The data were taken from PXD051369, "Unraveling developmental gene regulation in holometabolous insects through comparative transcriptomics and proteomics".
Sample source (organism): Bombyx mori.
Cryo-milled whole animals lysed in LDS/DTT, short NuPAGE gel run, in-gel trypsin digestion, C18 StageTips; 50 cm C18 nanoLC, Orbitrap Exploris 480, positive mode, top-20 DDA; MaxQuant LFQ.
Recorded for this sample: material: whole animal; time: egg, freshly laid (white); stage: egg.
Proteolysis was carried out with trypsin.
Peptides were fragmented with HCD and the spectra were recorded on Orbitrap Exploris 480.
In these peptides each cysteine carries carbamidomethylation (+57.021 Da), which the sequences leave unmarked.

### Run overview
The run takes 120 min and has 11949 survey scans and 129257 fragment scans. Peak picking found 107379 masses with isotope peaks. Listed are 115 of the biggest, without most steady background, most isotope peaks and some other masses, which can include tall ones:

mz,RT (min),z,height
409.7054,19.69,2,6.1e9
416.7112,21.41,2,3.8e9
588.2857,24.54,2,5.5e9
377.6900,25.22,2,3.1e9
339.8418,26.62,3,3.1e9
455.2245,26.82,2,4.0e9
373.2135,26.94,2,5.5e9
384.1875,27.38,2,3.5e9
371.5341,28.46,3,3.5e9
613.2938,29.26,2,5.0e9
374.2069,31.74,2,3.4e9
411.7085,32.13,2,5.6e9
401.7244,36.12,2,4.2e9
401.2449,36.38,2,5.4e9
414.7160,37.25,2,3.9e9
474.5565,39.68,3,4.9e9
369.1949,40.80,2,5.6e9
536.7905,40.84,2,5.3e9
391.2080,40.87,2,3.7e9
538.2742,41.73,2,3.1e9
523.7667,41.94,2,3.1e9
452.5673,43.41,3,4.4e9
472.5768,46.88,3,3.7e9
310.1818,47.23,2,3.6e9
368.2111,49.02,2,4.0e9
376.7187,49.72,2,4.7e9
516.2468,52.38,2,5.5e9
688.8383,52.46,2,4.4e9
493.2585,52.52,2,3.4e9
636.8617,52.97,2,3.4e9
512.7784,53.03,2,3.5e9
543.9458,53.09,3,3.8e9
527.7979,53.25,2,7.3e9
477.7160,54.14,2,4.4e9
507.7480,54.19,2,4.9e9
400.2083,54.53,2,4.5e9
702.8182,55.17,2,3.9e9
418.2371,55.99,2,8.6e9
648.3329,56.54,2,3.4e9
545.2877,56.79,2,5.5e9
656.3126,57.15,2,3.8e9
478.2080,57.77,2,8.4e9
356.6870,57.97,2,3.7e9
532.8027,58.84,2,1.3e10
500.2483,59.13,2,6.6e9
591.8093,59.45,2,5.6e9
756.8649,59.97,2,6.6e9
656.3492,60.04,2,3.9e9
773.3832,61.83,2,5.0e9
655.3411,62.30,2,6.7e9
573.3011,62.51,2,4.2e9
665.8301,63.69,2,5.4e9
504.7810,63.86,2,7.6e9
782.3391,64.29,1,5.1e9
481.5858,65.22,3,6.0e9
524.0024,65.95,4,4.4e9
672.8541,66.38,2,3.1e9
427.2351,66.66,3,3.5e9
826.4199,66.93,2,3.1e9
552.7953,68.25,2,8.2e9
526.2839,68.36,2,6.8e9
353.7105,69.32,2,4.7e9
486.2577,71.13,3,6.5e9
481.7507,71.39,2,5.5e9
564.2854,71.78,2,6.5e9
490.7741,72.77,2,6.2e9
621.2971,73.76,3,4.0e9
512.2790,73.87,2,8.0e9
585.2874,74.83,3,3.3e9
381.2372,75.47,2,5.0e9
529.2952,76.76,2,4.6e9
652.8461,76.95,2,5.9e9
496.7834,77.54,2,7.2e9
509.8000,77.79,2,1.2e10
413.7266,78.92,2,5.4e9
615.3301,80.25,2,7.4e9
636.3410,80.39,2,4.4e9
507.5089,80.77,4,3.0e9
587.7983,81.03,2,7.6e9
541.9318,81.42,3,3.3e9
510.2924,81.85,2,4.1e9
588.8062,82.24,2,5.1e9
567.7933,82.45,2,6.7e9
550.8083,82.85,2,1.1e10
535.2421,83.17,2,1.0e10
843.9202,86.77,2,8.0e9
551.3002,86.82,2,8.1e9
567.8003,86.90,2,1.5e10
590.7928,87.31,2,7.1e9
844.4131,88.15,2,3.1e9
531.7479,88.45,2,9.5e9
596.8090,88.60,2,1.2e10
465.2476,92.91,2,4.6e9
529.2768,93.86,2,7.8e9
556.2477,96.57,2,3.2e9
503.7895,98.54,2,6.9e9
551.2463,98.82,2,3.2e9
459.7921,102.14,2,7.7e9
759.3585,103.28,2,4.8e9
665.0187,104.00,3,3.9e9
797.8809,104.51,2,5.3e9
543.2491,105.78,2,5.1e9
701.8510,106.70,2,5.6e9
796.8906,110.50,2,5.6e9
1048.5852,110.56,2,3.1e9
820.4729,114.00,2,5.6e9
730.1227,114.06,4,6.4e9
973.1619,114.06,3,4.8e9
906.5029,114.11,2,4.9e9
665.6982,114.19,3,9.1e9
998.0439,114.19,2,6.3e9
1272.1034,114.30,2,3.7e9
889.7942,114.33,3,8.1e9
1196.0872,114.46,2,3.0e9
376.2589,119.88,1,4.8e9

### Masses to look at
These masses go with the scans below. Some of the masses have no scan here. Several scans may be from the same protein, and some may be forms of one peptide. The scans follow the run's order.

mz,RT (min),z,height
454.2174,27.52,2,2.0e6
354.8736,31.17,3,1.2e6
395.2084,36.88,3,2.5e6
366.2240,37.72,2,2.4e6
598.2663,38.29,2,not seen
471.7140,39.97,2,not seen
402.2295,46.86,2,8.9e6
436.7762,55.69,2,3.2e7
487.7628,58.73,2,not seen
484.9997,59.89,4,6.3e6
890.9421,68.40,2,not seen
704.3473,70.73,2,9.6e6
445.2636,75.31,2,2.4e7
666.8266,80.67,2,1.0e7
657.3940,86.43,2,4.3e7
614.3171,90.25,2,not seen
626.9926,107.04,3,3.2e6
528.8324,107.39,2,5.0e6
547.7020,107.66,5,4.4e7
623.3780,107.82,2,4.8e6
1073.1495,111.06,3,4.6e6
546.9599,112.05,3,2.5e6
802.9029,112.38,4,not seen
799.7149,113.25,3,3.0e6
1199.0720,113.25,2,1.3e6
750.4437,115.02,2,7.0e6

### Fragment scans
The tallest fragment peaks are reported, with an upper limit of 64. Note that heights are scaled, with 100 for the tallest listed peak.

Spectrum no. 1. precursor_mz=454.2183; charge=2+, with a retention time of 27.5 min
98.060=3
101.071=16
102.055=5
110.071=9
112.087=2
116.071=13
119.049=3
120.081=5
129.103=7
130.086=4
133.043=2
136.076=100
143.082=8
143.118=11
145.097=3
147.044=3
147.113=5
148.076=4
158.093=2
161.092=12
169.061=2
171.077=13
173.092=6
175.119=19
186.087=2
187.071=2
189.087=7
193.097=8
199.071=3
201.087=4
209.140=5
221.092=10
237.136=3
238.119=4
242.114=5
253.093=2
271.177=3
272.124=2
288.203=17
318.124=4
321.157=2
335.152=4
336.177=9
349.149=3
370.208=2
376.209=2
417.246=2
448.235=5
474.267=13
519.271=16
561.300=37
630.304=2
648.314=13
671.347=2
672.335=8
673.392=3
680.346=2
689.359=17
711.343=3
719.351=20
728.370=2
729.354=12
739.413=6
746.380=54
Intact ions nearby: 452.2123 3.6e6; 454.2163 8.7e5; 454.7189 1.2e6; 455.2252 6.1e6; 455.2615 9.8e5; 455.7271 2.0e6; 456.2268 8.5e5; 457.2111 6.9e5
Identified fragments: 175.119 (y1 +R); 335.152 (y2 +C); 448.235 (y3 +I); 519.271 (y4 +A); 648.314 (y5 +E); 719.351 (y6 +A); 189.087 (b2 +ST); 158.093 (y1-NH3); 318.124 (y2-NH3); 630.304 (y5-H2O); 171.077 (b2-H2O); 242.114 (b3-H2O); 161.092 (a2); 272.124 (internal-AEA); 102.055 (imm. E); 112.087 (imm. R-NH3); 133.043 (imm. C(cam))
Shortlist:
  STAEAICR, probability 0.99

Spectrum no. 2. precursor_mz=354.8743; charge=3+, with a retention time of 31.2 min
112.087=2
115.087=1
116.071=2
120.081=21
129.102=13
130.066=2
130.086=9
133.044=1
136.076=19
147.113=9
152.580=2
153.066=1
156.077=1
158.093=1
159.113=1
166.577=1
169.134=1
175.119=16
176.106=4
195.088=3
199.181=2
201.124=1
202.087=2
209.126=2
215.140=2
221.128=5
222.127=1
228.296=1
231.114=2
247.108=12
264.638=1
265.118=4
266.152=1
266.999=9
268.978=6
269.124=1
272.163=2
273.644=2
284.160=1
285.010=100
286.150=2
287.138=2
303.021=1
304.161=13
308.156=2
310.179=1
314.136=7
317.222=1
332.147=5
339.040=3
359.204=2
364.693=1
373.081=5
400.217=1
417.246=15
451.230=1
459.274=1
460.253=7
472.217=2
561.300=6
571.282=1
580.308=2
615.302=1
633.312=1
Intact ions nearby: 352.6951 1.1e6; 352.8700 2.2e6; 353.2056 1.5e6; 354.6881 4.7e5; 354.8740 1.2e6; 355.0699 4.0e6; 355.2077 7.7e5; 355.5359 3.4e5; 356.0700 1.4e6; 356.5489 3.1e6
Identified fragments: 147.113 (y1 +K); 317.222 (y3 +AV); 159.113 (y3^2+); 195.088 (b2 +HG); 332.147 (b3 +H); 166.577 (b3^2+); 273.644 (b5^2+ +IT); 633.312 (b6 +S); 129.102 (y1-H2O); 130.086 (y1-NH3); 314.136 (b3-H2O); 264.638 (b5-H2O^2+); 615.302 (b6-H2O); 308.156 (b6-H2O^2+); 364.693 (b7-H2O^2+); 400.217 (b8-H2O^2+)
Shortlist:
  HGHITSLAVK, probability 0.90

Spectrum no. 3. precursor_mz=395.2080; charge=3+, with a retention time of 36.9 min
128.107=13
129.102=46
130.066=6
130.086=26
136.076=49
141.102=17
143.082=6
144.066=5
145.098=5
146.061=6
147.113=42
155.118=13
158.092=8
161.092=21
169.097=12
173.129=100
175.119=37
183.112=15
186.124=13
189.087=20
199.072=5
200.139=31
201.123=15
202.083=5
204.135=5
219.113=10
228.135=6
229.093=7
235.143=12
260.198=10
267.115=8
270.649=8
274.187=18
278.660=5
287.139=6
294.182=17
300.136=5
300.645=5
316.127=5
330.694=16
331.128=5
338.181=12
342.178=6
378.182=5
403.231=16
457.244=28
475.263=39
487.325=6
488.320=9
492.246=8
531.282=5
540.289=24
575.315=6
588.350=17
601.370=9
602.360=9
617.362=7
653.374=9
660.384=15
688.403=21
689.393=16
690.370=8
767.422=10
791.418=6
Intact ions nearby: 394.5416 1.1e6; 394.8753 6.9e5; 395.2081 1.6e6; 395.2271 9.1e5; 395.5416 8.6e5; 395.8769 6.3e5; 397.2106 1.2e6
Identified fragments: 175.119 (y1 +R); 274.187 (y2 +V); 403.231 (y3 +E); 540.289 (y4 +H); 270.649 (y4^2+); 653.374 (y5 +L); 767.422 (y6 +N); 492.246 (y8^2+ +DT); 201.123 (b2 +TV); 158.092 (y1-NH3); 183.112 (b2-H2O); 173.129 (a2); 331.128 (internal-DTN)
Shortlist:
  TVDTNLHEVR, probability 0.99

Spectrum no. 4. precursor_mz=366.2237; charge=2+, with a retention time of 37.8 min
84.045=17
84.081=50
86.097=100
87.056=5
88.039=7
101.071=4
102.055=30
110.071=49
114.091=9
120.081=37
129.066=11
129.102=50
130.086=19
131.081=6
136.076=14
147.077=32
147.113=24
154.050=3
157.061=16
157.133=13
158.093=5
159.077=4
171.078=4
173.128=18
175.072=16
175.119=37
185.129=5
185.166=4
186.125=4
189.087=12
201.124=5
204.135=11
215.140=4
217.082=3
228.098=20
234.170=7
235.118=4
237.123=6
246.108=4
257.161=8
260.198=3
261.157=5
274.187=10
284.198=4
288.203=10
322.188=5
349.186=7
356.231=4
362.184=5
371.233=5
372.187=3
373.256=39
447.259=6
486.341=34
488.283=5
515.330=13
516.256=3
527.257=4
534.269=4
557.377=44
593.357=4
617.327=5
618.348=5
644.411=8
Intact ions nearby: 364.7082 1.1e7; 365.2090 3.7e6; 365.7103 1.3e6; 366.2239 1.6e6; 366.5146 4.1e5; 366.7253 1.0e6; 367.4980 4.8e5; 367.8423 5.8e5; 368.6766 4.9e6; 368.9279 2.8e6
Identified fragments: 175.119 (y1 +R); 274.187 (y2 +V); 373.256 (y3 +V); 486.341 (y4 +I); 557.377 (y5 +A); 644.411 (y6 +S); 175.072 (b2 +SS); 246.108 (b3 +A); 158.093 (y1-NH3); 257.161 (y2-NH3); 356.231 (y3-NH3); 157.061 (b2-H2O); 228.098 (b3-H2O); 147.077 (a2); 131.081 (internal-SA-CO); 157.133 (internal-AI-CO); 159.077 (internal-SA); 185.129 (internal-AI); 284.198 (internal-AIV); 86.097 (imm. L/I)
Shortlist:
  SSAIVVR, probability 0.99

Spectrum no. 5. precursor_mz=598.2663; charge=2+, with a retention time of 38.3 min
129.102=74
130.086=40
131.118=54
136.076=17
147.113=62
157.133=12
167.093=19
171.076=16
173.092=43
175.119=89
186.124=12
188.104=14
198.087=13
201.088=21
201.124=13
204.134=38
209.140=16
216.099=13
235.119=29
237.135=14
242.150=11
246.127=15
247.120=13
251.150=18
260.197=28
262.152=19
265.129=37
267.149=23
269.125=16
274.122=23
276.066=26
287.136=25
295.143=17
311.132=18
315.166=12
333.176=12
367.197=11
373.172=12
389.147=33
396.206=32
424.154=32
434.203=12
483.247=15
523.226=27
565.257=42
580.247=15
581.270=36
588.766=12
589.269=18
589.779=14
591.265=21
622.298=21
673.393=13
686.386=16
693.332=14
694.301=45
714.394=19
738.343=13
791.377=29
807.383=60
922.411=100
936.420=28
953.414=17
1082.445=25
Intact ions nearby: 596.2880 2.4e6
Identified fragments: 175.119 (y1 +R); 262.152 (y2 +S); 565.257 (y5 +SSE); 694.301 (y6 +E); 807.383 (y7 +L); 922.411 (y8 +D); 1082.445 (y9 +C); 274.122 (b2 +LC); 389.147 (b3 +D); 246.127 (a2); 589.269 (prec-H2O^2+)
Shortlist:
  LCDLESSESR, probability 0.99

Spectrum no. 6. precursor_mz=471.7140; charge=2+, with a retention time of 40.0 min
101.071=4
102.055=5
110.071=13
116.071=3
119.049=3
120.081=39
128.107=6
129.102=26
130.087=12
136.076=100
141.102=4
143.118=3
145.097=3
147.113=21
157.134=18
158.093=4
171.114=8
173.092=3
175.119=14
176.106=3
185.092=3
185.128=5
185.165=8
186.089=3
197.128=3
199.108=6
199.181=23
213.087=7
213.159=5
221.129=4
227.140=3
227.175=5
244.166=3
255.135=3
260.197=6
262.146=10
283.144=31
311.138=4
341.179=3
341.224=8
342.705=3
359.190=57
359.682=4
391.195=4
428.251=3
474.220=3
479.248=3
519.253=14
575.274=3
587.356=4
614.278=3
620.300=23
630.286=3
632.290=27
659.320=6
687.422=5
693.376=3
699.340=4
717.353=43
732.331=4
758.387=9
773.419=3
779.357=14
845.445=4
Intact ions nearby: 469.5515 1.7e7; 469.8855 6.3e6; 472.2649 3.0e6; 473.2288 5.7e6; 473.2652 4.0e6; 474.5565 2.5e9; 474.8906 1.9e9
Identified fragments: 147.113 (y1 +K); 359.190 (y3 +PD); 474.220 (y4 +D); 575.274 (y5 +T); 632.290 (y6 +G); 779.357 (y7 +F); 311.138 (b2 +YF); 129.102 (y1-H2O); 130.087 (y1-NH3); 341.179 (y3-H2O); 614.278 (y6-H2O); 283.144 (a2); 185.092 (internal-DP-CO); 213.087 (internal-DP); 120.081 (imm. F); 136.076 (imm. Y)
Shortlist:
  YFGTDPDK, probability 0.99

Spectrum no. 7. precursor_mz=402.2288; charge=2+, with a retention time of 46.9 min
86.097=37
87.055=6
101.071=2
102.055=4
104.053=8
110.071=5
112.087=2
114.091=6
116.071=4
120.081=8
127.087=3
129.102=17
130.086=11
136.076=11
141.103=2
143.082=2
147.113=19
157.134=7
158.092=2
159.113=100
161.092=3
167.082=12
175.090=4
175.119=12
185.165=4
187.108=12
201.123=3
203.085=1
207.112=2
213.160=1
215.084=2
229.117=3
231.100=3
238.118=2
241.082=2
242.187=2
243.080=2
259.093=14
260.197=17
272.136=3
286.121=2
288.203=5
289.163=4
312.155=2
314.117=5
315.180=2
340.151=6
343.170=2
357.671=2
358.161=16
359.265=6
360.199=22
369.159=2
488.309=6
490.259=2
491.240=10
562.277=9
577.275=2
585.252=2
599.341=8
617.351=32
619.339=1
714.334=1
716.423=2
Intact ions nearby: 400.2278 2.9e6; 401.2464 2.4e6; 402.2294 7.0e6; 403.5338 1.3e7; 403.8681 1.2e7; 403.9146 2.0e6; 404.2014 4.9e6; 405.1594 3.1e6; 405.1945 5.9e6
Identified fragments: 147.113 (y1 +K); 260.197 (y2 +L); 359.265 (y3 +V); 488.309 (y4 +E); 617.351 (y5 +E); 716.423 (y6 +V); 187.108 (b2 +SV); 129.102 (y1-H2O); 130.086 (y1-NH3); 242.187 (y2-H2O); 599.341 (y5-H2O); 159.113 (a2); 185.165 (internal-VL-CO); 201.123 (internal-VE-CO); 213.160 (internal-VL); 229.117 (internal-VE); 241.082 (internal-EE-H2O); 259.093 (internal-EE); 340.151 (internal-VEE-H2O); 358.161 (internal-VEE); 86.097 (imm. L/I); 102.055 (imm. E)
Shortlist:
  SVEEVLK, probability 0.99

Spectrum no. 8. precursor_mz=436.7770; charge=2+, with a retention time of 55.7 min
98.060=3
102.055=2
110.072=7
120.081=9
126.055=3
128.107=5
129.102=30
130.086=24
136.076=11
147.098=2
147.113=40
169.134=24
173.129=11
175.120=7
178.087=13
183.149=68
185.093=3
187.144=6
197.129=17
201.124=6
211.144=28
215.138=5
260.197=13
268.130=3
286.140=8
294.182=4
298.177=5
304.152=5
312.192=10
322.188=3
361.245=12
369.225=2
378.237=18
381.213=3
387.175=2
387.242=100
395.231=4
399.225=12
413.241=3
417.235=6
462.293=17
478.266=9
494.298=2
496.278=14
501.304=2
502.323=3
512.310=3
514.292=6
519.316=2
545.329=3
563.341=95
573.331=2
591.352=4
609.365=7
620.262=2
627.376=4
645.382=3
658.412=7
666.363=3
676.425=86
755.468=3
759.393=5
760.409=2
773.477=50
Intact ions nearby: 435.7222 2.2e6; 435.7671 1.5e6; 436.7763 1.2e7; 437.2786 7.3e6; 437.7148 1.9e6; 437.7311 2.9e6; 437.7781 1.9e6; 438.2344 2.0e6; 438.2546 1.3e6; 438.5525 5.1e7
Identified fragments: 147.113 (y1 +K); 260.197 (y2 +L); 361.245 (y3 +T); 462.293 (y4 +T); 563.341 (y5 +T); 676.425 (y6 +L); 773.477 (y7 +P); 387.242 (y7^2+); 197.129 (b2 +VP); 512.310 (b5 +LTT); 129.102 (y1-H2O); 130.086 (y1-NH3); 545.329 (y5-H2O); 658.412 (y6-H2O); 755.468 (y7-H2O); 378.237 (y7-H2O^2+); 494.298 (b5-H2O); 169.134 (a2); 183.149 (internal-PL-CO); 187.144 (internal-LT-CO); 211.144 (internal-PL); 215.138 (internal-LT); 286.140 (internal-TTT-H2O); 294.182 (internal-PLT-H2O); 304.152 (internal-TTT); 312.192 (internal-PLT); 413.241 (internal-PLTT); 417.235 (internal-LTTT); 627.376 (internal-PLTTTL)
Shortlist:
  VPLTTTLK, probability 0.99

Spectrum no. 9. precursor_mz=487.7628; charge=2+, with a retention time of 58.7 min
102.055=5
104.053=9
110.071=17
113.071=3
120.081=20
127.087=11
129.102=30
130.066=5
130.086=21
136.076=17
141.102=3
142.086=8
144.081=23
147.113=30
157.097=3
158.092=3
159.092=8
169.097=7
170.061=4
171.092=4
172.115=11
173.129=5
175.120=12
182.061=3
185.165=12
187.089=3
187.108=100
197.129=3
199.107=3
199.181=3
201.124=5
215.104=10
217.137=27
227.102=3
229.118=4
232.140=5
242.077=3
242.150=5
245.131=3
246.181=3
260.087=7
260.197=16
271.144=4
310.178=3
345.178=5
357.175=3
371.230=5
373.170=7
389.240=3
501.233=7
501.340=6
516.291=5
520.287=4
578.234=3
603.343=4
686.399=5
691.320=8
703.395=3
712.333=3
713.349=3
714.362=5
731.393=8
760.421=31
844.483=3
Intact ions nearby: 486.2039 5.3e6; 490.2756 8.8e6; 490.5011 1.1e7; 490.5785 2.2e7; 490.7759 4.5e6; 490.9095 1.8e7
Identified fragments: 147.113 (y1 +K); 260.197 (y2 +I); 501.340 (y4 +LQ); 703.395 (y6 +SD); 760.421 (y7 +G); 215.104 (b2 +DV); 129.102 (y1-H2O); 130.086 (y1-NH3); 371.230 (y3-NH3); 187.108 (a2); 242.077 (internal-GSD-H2O); 260.087 (internal-GSD); 357.175 (internal-DLQ); 373.170 (internal-GSDL)
Shortlist:
  DVGSDLQIK, probability 0.99

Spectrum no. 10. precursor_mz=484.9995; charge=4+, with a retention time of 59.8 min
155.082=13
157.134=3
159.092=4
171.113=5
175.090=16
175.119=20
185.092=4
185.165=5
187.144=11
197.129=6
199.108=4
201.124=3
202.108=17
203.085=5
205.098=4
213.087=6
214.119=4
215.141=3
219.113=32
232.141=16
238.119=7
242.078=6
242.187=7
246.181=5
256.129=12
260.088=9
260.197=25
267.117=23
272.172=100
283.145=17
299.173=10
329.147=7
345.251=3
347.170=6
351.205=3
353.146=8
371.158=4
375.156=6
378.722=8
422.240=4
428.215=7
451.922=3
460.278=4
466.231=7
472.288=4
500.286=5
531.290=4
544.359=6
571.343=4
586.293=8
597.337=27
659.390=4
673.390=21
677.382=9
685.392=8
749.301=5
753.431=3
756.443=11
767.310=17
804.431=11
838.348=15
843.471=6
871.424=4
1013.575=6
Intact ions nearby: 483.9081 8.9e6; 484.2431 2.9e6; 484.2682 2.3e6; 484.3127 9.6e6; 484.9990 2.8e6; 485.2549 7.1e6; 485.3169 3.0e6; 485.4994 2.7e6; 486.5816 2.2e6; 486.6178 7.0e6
Identified fragments: 175.119 (y1 +R); 544.359 (y4 +QIK); 659.390 (y5 +D); 756.443 (y6 +P); 378.722 (y6^2+); 843.471 (y7 +S); 422.240 (y7^2+); 1013.575 (y9 +GL); 571.343 (y10^2+ +K); 677.382 (y12^2+ +PD); 451.922 (y12^3+); 283.145 (a2)
Shortlist:
  YFGTDPDKGLSPDQIKR, probability 0.99

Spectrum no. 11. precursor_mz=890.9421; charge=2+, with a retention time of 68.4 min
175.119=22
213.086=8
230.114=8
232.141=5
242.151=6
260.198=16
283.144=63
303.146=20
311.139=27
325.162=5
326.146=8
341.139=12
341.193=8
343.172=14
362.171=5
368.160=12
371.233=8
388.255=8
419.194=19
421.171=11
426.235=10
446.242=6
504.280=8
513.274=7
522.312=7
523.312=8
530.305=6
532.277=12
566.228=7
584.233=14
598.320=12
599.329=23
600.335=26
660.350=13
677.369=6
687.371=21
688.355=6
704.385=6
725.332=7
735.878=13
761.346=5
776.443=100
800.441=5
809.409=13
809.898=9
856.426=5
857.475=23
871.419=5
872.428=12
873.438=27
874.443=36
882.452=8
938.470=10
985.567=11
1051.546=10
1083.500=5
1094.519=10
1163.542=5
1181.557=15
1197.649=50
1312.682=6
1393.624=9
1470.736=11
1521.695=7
Relative to scan 10, the neutral mass is about 156.10 Da lighter. Shifted by that mass, divided by the ion's charge: scan 10's y4 to 388.255 (y3 here), y6 to 600.335 (y5 here), y7 to 687.371 (y6 here), y9 to 857.475 (y8 here), y12^2+ to 599.329 (y11^2+ here).
Identified fragments: 260.198 (y2 +IK); 388.255 (y3 +Q); 600.335 (y5 +PD); 687.371 (y6 +S); 800.441 (y7 +L); 857.475 (y8 +G); 985.567 (y9 +K); 1197.649 (y11 +PD); 599.329 (y11^2+); 1312.682 (y12 +D); 1470.736 (y14 +GT); 735.878 (y14^2+); 809.409 (y15^2+ +F); 311.139 (b2 +YF); 368.160 (b3 +G); 584.233 (b5 +TD); 1094.519 (b10); 1181.557 (b11 +S); 1393.624 (b13 +PD); 1521.695 (b14 +Q); 761.346 (b14^2+); 371.233 (y3-NH3); 566.228 (b5-H2O); 1163.542 (b11-H2O); 283.144 (a2); 213.086 (internal-DP); 242.151 (internal-QI); 421.171 (internal-FGTD); 598.320 (internal-PDKGLS)
Shortlist:
  YFGTDPDKGLSPDQIK, probability 0.99

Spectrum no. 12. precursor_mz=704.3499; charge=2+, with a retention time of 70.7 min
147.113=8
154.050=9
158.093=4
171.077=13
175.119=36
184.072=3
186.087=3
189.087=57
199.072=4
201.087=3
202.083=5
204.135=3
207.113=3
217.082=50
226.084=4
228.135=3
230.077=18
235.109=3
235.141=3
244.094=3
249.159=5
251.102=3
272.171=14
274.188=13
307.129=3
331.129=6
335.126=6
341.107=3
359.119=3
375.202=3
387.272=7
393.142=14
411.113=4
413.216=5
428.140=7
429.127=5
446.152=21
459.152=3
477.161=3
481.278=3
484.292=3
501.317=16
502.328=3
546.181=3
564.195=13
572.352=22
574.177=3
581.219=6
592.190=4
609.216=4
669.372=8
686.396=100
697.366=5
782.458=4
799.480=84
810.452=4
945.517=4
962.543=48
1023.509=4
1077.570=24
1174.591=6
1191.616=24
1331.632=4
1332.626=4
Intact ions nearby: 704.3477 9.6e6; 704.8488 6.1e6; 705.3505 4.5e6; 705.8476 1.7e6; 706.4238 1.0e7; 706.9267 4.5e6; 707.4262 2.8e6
Identified fragments: 175.119 (y1 +R); 274.188 (y2 +V); 387.272 (y3 +L); 501.317 (y4 +N); 572.352 (y5 +A); 686.396 (y6 +N); 799.480 (y7 +I); 962.543 (y8 +Y); 1077.570 (y9 +D); 1191.616 (y10 +N); 217.082 (b2 +SE); 331.129 (b3 +N); 446.152 (b4 +D); 609.216 (b5 +Y); 158.093 (y1-NH3); 484.292 (y4-NH3); 669.372 (y6-NH3); 782.458 (y7-NH3); 945.517 (y8-NH3); 1174.591 (y10-NH3); 199.072 (b2-H2O); 428.140 (b4-H2O); 429.127 (b4-NH3); 592.190 (b5-NH3); 189.087 (a2); 581.219 (a5); 186.087 (internal-NA); 202.083 (internal-ND-CO); 226.084 (internal-EN-H2O); 228.135 (internal-IN); 230.077 (internal-ND); 244.094 (internal-EN); 341.107 (internal-END-H2O); 359.119 (internal-END); 393.142 (internal-NDY); 413.216 (internal-INAN)
Shortlist:
  SENDYINANLVR, probability 0.99

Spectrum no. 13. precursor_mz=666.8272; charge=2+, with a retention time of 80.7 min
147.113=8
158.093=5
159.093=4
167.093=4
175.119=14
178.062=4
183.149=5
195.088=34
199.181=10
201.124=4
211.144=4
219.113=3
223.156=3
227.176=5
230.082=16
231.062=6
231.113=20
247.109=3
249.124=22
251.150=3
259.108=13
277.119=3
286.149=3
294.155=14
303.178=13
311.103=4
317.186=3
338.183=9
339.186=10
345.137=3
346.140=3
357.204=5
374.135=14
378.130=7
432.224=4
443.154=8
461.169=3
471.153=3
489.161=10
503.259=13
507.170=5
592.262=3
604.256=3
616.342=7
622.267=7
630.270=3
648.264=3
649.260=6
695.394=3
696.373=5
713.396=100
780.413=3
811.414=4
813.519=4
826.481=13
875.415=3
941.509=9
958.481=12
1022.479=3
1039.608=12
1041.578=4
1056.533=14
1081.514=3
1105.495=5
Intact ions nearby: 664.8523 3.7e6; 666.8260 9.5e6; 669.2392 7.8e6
Identified fragments: 175.119 (y1 +R); 303.178 (y2 +Q); 432.224 (y3 +E); 503.259 (y4 +A); 616.342 (y5 +I); 713.396 (y6 +P); 357.204 (y6^2+); 826.481 (y7 +L); 941.509 (y8 +D); 1056.533 (y9 +D); 277.119 (b2 +EF); 507.170 (b4 +DD); 158.093 (y1-NH3); 286.149 (y2-NH3); 696.373 (y6-NH3); 259.108 (b2-H2O); 374.135 (b3-H2O); 489.161 (b4-H2O); 249.124 (a2); 183.149 (internal-LP-CO); 211.144 (internal-LP); 231.062 (internal-DD); 378.130 (internal-FDD)
Shortlist:
  EFDDLPIAEQR, probability 0.99

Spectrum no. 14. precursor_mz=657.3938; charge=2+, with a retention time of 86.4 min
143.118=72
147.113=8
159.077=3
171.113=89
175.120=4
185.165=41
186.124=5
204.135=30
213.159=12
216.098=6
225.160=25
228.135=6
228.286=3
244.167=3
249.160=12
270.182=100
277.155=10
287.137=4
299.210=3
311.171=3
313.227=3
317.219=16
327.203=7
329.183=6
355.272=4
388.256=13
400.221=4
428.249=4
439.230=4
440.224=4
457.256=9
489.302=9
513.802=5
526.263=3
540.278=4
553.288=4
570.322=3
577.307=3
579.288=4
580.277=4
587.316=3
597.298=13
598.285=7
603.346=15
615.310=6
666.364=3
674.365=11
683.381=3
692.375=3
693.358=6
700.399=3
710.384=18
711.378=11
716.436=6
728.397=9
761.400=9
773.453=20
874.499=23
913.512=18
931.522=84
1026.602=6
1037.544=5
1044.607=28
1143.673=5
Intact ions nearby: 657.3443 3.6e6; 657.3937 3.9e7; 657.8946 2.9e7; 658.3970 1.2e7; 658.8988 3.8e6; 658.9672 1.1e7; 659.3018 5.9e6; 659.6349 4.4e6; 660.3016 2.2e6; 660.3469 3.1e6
Identified fragments: 147.113 (y1 +K); 204.135 (y2 +G); 317.219 (y3 +I); 388.256 (y4 +A); 489.302 (y5 +T); 603.346 (y6 +N); 716.436 (y7 +L); 773.453 (y8 +G); 874.499 (y9 +T); 931.522 (y10 +G); 1044.607 (y11 +I); 1143.673 (y12 +V); 171.113 (b2 +GI); 270.182 (b3 +V); 186.124 (y2-H2O); 299.210 (y3-H2O); 913.512 (y10-H2O); 457.256 (y10-H2O^2+); 1026.602 (y11-H2O); 513.802 (y11-H2O^2+); 143.118 (a2); 159.077 (internal-GT); 185.165 (internal-IV-CO); 213.159 (internal-IV); 216.098 (internal-NT); 228.135 (internal-LN); 287.137 (internal-NTA); 311.171 (internal-LNT-H2O); 329.183 (internal-LNT); 400.221 (internal-LNTA)
Shortlist:
  GIVIGTGLNTAIGK, probability 0.99
Further peaks fit a co-eluting peptide: YLYLSPPAYAR, charge 2, m/z 657.35; its peaks: 175.120 (y1); 277.155 (b2); 577.307 (y5); 674.365 (y6); 761.400 (y7); 1037.544 (y9)

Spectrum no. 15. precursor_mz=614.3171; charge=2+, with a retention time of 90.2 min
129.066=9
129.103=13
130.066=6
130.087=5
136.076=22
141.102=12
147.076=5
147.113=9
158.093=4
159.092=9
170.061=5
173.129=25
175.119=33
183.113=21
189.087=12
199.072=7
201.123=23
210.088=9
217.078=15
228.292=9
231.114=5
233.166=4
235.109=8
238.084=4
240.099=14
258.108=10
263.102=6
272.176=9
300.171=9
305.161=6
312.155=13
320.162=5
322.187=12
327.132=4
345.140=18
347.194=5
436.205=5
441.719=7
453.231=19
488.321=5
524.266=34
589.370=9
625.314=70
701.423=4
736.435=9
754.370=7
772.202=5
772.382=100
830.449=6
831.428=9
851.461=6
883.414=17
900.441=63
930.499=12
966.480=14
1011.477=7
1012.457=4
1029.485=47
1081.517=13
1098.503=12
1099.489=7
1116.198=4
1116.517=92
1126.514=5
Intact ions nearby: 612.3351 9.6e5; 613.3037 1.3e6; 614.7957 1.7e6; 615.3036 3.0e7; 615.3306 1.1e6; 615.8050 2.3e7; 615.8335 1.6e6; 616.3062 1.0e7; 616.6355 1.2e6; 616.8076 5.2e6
Identified fragments: 147.113 (y1 +K); 701.423 (y7); 830.449 (y8 +E); 235.109 (b2 +FS); 1081.517 (b10); 129.103 (y1-H2O); 130.087 (y1-NH3); 201.123 (y2-NH3); 136.076 (imm. Y)
Shortlist:
  FSYEAIIEGAK, probability 0.90

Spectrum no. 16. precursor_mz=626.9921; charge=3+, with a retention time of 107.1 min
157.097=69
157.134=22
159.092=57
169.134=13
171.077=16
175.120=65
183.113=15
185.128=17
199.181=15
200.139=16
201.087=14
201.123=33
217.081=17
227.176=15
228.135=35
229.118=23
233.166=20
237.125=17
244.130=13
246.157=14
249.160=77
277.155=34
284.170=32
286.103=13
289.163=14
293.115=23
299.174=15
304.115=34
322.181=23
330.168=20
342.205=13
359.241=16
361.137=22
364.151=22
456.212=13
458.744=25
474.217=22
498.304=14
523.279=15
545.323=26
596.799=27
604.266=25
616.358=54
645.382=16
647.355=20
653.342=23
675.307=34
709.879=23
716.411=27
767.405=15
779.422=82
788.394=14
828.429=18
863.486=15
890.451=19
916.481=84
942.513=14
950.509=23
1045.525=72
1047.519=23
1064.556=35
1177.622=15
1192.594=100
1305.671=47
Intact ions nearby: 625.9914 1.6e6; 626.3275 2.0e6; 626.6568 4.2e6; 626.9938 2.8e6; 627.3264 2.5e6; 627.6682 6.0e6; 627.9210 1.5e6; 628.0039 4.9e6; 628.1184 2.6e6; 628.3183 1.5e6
Identified fragments: 175.120 (y1 +R); 246.157 (y2 +A); 359.241 (y3 +L); 545.323 (y4 +W); 616.358 (y5 +A); 779.422 (y6 +Y); 916.481 (y7 +H); 458.744 (y7^2+); 1045.525 (y8 +E); 1192.594 (y9 +F); 596.799 (y9^2+); 1305.671 (y10 +L); 653.342 (y10^2+); 709.879 (y11^2+ +L); 767.405 (y12^2+ +D); 157.097 (b2 +VG); 244.130 (b3 +S); 157.134 (internal-LA-CO); 185.128 (internal-LA); 199.181 (internal-LL-CO); 201.123 (internal-DL-CO); 217.081 (internal-TD); 227.176 (internal-LL); 229.118 (internal-DL); 286.103 (internal-STD-H2O); 304.115 (internal-STD); 330.168 (internal-TDL); 342.205 (internal-DLL); 361.137 (internal-GSTD); 159.092 (imm. W)
Shortlist:
  VGSTDLLFEHYAWLAR selected as M+1, probability 0.99

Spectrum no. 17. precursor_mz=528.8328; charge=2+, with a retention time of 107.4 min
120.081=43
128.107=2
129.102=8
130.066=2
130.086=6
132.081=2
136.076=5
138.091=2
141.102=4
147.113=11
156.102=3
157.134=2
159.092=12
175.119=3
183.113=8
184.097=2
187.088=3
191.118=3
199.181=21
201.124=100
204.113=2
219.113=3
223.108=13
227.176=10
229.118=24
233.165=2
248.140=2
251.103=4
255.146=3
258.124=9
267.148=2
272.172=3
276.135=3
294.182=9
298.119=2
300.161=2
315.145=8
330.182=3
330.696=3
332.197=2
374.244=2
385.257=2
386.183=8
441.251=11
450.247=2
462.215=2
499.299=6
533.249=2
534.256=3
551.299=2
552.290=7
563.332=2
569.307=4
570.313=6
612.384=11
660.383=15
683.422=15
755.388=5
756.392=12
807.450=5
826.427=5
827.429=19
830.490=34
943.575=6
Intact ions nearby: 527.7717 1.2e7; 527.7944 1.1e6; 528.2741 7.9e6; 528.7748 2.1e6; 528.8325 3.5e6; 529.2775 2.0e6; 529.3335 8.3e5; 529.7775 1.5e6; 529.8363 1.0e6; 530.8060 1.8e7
Identified fragments: 175.119 (y1 +R); 272.172 (y2 +P); 385.257 (y3 +L); 499.299 (y4 +N); 612.384 (y5 +L); 683.422 (y6 +A); 830.490 (y7 +F); 943.575 (y8 +L); 227.176 (b2 +IL); 374.244 (b3 +F); 255.146 (y2-NH3); 199.181 (a2); 332.197 (internal-LFA); 120.081 (imm. F)
Shortlist:
  ILFALNLPR, probability 0.99
Further peaks fit a co-eluting peptide: DLAWQFFK, charge 2, m/z 527.77; its peaks: 147.113 (y1); 229.118 (b2); 294.182 (y2); 441.251 (y3); 569.307 (y4); 755.388 (y5); 826.427 (y6)

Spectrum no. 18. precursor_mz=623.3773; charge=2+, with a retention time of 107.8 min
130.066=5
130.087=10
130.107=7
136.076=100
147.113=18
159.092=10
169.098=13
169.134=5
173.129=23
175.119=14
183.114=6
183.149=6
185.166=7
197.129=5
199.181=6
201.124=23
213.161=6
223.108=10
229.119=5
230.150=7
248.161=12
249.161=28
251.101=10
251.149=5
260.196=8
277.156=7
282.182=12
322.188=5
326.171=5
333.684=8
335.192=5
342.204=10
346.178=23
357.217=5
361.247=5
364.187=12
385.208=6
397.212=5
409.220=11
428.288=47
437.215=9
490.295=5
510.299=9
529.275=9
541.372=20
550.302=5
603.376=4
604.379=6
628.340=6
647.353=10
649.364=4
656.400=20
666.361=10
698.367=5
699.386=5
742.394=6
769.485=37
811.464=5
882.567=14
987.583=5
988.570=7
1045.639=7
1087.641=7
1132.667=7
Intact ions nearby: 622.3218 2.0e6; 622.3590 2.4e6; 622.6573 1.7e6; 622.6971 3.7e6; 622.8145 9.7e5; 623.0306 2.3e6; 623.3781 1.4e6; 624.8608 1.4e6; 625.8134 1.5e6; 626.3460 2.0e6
Identified fragments: 147.113 (y1 +K); 260.196 (y2 +I); 428.288 (y4 +PA); 541.372 (y5 +L); 656.400 (y6 +D); 769.485 (y7 +I); 882.567 (y8 +I); 1045.639 (y9 +Y); 1132.667 (y10 +S); 201.124 (b2 +IS); 364.187 (b3 +Y); 130.087 (y1-NH3); 183.114 (b2-H2O); 346.178 (b3-H2O); 173.129 (a2); 169.098 (internal-PA); 229.119 (internal-ID); 249.161 (internal-YI-CO); 277.156 (internal-YI); 282.182 (internal-LPA); 326.171 (internal-DLP); 342.204 (internal-IID); 397.212 (internal-DLPA); 136.076 (imm. Y)
Shortlist:
  ISYIIDLPAIK, probability 0.99

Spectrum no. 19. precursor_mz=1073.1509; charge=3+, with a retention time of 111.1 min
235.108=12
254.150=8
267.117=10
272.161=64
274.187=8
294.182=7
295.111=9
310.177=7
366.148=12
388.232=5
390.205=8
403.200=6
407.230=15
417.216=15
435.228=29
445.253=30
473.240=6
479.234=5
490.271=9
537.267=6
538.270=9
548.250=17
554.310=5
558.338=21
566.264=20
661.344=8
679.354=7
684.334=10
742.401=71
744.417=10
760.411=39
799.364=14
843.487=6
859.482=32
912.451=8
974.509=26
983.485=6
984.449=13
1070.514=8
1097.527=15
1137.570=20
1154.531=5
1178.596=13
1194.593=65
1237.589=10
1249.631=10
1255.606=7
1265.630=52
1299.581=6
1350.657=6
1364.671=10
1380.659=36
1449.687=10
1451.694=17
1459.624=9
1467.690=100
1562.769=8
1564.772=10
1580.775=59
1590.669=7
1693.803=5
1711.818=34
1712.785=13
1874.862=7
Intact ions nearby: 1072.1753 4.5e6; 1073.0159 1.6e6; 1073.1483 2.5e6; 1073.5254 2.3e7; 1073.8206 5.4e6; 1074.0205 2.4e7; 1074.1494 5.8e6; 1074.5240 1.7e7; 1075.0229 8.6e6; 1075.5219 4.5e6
Identified fragments: 294.182 (y2 +FK); 537.267 (y4 +NE); 684.334 (y5 +F); 799.364 (y6 +D); 912.451 (y7 +I); 983.485 (y8 +A); 1070.514 (y9 +S); 1299.581 (y11 +ND); 1459.624 (y12 +C); 1590.669 (y13 +M); 984.449 (b9); 1097.527 (b10 +I); 1154.531 (b11 +G); 1255.606 (b12 +T); 1237.589 (b12-H2O); 1350.657 (b13-H2O)
Shortlist:
  AAEFDALHEIGTICVMCNDSAIDFNEFK, probability 0.90
Further peaks fit a co-eluting peptide: SLAYM(+15.99)LSDAGYDVWLGNVR, charge 2, m/z 1073.52; its peaks: 272.161 (b3); 274.187 (y2); 388.232 (y3); 435.228 (b4); 445.253 (y4); 558.338 (y5); 744.417 (y6); 843.487 (y7); 1178.596 (y10); 1249.631 (y11); 1364.671 (y12); 1451.694 (y13); 1564.772 (y14); 1711.818 (y15)

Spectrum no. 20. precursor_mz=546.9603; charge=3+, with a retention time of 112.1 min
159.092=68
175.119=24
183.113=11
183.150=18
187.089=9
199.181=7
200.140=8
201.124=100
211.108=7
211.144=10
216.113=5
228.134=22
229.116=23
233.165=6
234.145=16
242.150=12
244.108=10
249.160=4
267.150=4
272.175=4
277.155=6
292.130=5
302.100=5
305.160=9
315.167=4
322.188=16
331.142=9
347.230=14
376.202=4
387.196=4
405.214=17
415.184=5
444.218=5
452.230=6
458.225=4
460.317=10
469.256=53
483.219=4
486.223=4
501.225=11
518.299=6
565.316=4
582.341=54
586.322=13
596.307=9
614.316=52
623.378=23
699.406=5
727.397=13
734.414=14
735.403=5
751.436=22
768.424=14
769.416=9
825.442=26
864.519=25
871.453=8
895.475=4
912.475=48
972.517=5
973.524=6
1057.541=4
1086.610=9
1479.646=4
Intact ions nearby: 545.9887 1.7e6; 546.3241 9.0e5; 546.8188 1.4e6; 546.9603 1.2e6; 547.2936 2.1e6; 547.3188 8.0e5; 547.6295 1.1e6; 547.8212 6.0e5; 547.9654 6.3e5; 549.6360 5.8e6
Identified fragments: 175.119 (y1 +R); 322.188 (y2 +F); 469.256 (y3 +F); 582.341 (y4 +L); 768.424 (y5 +W); 825.442 (y6 +G); 912.475 (y7 +S); 200.140 (b2 +KA); 315.167 (b3 +D); 614.316 (b6 +EGL); 727.397 (b7 +I); 871.453 (b9 +SG); 1057.541 (b10 +W); 305.160 (y2-NH3); 452.230 (y3-NH3); 565.316 (y4-NH3); 376.202 (y5-NH3^2+); 183.113 (b2-NH3); 483.219 (b5-H2O); 596.307 (b6-H2O); 586.322 (a6); 699.406 (a7); 201.124 (internal-IS); 216.113 (internal-GW-CO); 244.108 (internal-GW); 302.100 (internal-DEG); 331.142 (internal-SGW); 415.184 (internal-DEGL); 159.092 (imm. W)
Shortlist:
  KADEGLISGWLFFR, probability 0.99

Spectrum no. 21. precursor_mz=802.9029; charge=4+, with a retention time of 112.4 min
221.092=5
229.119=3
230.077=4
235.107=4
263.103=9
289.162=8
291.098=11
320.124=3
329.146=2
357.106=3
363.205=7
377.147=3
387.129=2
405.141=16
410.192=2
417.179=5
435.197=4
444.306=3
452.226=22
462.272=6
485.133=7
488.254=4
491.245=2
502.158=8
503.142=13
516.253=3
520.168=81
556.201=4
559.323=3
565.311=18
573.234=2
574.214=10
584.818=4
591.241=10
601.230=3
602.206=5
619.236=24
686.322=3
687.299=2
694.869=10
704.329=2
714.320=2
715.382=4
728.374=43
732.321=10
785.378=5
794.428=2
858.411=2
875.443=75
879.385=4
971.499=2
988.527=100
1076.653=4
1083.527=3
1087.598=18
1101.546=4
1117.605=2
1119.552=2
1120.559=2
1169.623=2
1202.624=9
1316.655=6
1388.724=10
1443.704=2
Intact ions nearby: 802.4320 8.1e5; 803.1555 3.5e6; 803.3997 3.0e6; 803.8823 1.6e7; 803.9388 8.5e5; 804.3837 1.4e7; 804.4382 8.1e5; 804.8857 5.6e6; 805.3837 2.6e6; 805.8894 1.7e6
Identified fragments: 1117.605 (y9); 1388.724 (y12 +PSS); 694.869 (y12^2+); 229.119 (b2 +EV); 1119.552 (b9); 1101.546 (b9-H2O); 1120.559 (b9 isotope)
Shortlist:
  EVIQFHYTTWPDFGVPSSPHAFLEYLK, probability 0.60

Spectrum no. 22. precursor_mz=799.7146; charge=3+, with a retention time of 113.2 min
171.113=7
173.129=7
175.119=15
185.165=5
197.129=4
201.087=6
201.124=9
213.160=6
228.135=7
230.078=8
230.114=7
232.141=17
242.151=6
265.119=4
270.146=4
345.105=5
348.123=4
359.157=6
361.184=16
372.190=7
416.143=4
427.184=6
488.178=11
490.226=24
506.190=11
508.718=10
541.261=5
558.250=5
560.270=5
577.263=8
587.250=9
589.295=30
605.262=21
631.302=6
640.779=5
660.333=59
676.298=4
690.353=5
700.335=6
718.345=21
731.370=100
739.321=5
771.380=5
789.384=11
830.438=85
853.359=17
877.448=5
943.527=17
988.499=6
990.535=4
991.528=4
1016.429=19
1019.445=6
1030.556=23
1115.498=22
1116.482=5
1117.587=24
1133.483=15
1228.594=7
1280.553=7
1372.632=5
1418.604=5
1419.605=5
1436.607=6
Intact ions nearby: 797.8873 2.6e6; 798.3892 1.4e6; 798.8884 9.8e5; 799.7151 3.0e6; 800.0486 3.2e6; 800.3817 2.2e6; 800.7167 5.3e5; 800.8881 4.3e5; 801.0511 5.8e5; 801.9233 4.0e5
Identified fragments: 175.119 (y1 +R); 232.141 (y2 +G); 361.184 (y3 +E); 490.226 (y4 +E); 589.295 (y5 +V); 660.333 (y6 +A); 731.370 (y7 +A); 830.438 (y8 +V); 943.527 (y9 +I); 1030.556 (y10 +S); 1117.587 (y11 +S); 230.114 (b3 +SAA); 359.157 (b4 +E); 506.190 (b5 +M(+15.99)); 605.262 (b6 +V); 718.345 (b7 +L); 789.384 (b8 +A); 1019.445 (b10 +DD); 1133.483 (b11 +N); 1280.553 (b12 +F); 488.178 (b5-H2O); 541.261 (b6-CH4SO); 587.250 (b6-H2O); 700.335 (b7-H2O); 771.380 (b8-H2O); 1436.607 (b14-H2O); 577.263 (a6); 690.353 (a7); 171.113 (internal-VA); 173.129 (internal-SI-CO); 185.165 (internal-VL-CO); 201.087 (internal-AE); 201.124 (internal-SI); 213.160 (internal-VL); 230.078 (internal-DN); 242.151 (internal-VAA); 345.105 (internal-DDN); 348.123 (internal-AEM(+15.99)); 416.143 (internal-ADDN)
Shortlist:
  SAAEM(+15.99)VLADDNFSSIVAAVEEGR, probability 0.99

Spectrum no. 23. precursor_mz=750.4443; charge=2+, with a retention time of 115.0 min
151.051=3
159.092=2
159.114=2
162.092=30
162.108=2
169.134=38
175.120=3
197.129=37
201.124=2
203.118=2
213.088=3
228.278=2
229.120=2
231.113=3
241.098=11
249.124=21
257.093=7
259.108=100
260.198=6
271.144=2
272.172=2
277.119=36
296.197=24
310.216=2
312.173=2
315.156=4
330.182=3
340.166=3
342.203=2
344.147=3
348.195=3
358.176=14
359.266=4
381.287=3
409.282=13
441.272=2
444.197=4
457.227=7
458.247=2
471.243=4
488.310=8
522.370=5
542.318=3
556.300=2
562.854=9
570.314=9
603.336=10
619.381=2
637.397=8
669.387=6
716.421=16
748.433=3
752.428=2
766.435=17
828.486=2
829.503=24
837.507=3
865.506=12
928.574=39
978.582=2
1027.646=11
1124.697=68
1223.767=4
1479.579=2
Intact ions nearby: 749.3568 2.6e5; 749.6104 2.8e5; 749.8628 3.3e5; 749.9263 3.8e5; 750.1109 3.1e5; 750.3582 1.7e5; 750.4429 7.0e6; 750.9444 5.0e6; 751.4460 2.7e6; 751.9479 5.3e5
Identified fragments: 260.198 (y2 +LK); 359.266 (y3 +V); 488.310 (y4 +E); 603.336 (y5 +D); 716.421 (y6 +L); 829.503 (y7 +L); 928.574 (y8 +V); 1027.646 (y9 +V); 1124.697 (y10 +P); 562.854 (y10^2+); 1223.767 (y11 +V); 277.119 (b2 +(+42.01)-FS); 259.108 (b2-H2O); 358.176 (b3-H2O); 162.092 (a1); 249.124 (a2); 348.195 (a3); 169.134 (internal-VP-CO); 197.129 (internal-VP); 201.124 (internal-LD-CO); 229.120 (internal-LD); 296.197 (internal-VPV); 342.203 (internal-LLD); 344.147 (internal-DEV); 409.282 (internal-PVVL); 441.272 (internal-VLLD); 457.227 (internal-LDEV); 471.243 (internal-LLDE); 522.370 (internal-PVVLL); 637.397 (internal-PVVLLD)
Shortlist:
  (+42.01)-FSVPVVLLDEVLK, probability 0.85

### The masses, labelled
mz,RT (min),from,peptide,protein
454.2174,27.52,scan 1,STAEAICR,Calcium-transporting ATPase (C7AQP4)
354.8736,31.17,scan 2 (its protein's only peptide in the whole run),HGHITSLAVK,N-terminal amino-acid N(alpha)-acetyltransferase NatA (A0A8R2ARG8) (rests on one peptide)
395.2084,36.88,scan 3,TVDTNLHEVR,Trafficking protein particle complex subunit 11 domain-containing protein (A0A8R1WHG3)
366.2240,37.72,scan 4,SSAIVVR,Calcium-transporting ATPase (C7AQP4)
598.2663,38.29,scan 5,LCDLESSESR,protein-tyrosine-phosphatase (A0A8R2C9K8)
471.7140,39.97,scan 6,YFGTDPDK,Calcium-transporting ATPase (C7AQP4)
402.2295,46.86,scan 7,SVEEVLK,Calcium-transporting ATPase (C7AQP4)
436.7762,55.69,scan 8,VPLTTTLK,Calcium-transporting ATPase (C7AQP4)
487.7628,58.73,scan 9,DVGSDLQIK,Trafficking protein particle complex subunit 11 domain-containing protein (A0A8R1WHG3)
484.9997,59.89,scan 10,YFGTDPDKGLSPDQIKR,Calcium-transporting ATPase (C7AQP4)
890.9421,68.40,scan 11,YFGTDPDKGLSPDQIK,Calcium-transporting ATPase (C7AQP4)
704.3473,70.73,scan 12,SENDYINANLVR,protein-tyrosine-phosphatase (A0A8R2C9K8)
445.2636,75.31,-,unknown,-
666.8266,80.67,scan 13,EFDDLPIAEQR,Calcium-transporting ATPase (C7AQP4)
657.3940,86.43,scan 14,GIVIGTGLNTAIGK,Calcium-transporting ATPase (C7AQP4)
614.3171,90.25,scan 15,FSYEAIIEGAK,protein-tyrosine-phosphatase (A0A8R2C9K8)
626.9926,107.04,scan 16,VGSTDLLFEHYAWLAR selected as M+1,Trafficking protein particle complex subunit 11 domain-containing protein (A0A8R1WHG3)
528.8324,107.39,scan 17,ILFALNLPR,Trafficking protein particle complex subunit 11 domain-containing protein (A0A8R1WHG3)
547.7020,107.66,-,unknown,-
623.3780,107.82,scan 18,ISYIIDLPAIK,Trafficking protein particle complex subunit 11 domain-containing protein (A0A8R1WHG3)
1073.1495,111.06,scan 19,AAEFDALHEIGTICVMCNDSAIDFNEFK,Calcium-transporting ATPase (C7AQP4)
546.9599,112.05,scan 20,KADEGLISGWLFFR,Calcium-transporting ATPase (C7AQP4)
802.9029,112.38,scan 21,EVIQFHYTTWPDFGVPSSPHAFLEYLK (uncertain),"protein-tyrosine-phosphatase (A0A8R2C9K8), if the peptide is right"
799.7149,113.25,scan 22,SAAEM(+15.99)VLADDNFSSIVAAVEEGR,Calcium-transporting ATPase (C7AQP4)
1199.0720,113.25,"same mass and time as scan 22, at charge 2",SAAEM(+15.99)VLADDNFSSIVAAVEEGR,Calcium-transporting ATPase (C7AQP4)
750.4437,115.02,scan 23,(+42.01)-FSVPVVLLDEVLK,Calcium-transporting ATPase (C7AQP4)

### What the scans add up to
- Scans 1, 4, 6, 7, 8, 10, 11, 13, 14, 19, 20, 22 and 23: 13 peptides of Calcium-transporting ATPase (100302733, C7AQP4). These scans cover residues 8-31, 221-234, 404-431, 466-472, 535-542, 630-637, 657-667, 729-751, 823-836 and 973-985 of its 1025 residues.
- Scans 3, 9, 16, 17 and 18: 5 peptides of Trafficking protein particle complex subunit 11 domain-containing protein (101737445, A0A8R1WHG3). These scans cover residues 262-271, 284-292, 309-324, 665-673 and 836-846 of its 1103 residues.
- Scans 5, 12 and 15: 3 peptides of protein-tyrosine-phosphatase (100579140, A0A8R2C9K8). These scans cover residues 69-80, 169-178 and 277-287 of its 450 residues. Scan 21 may belong here too.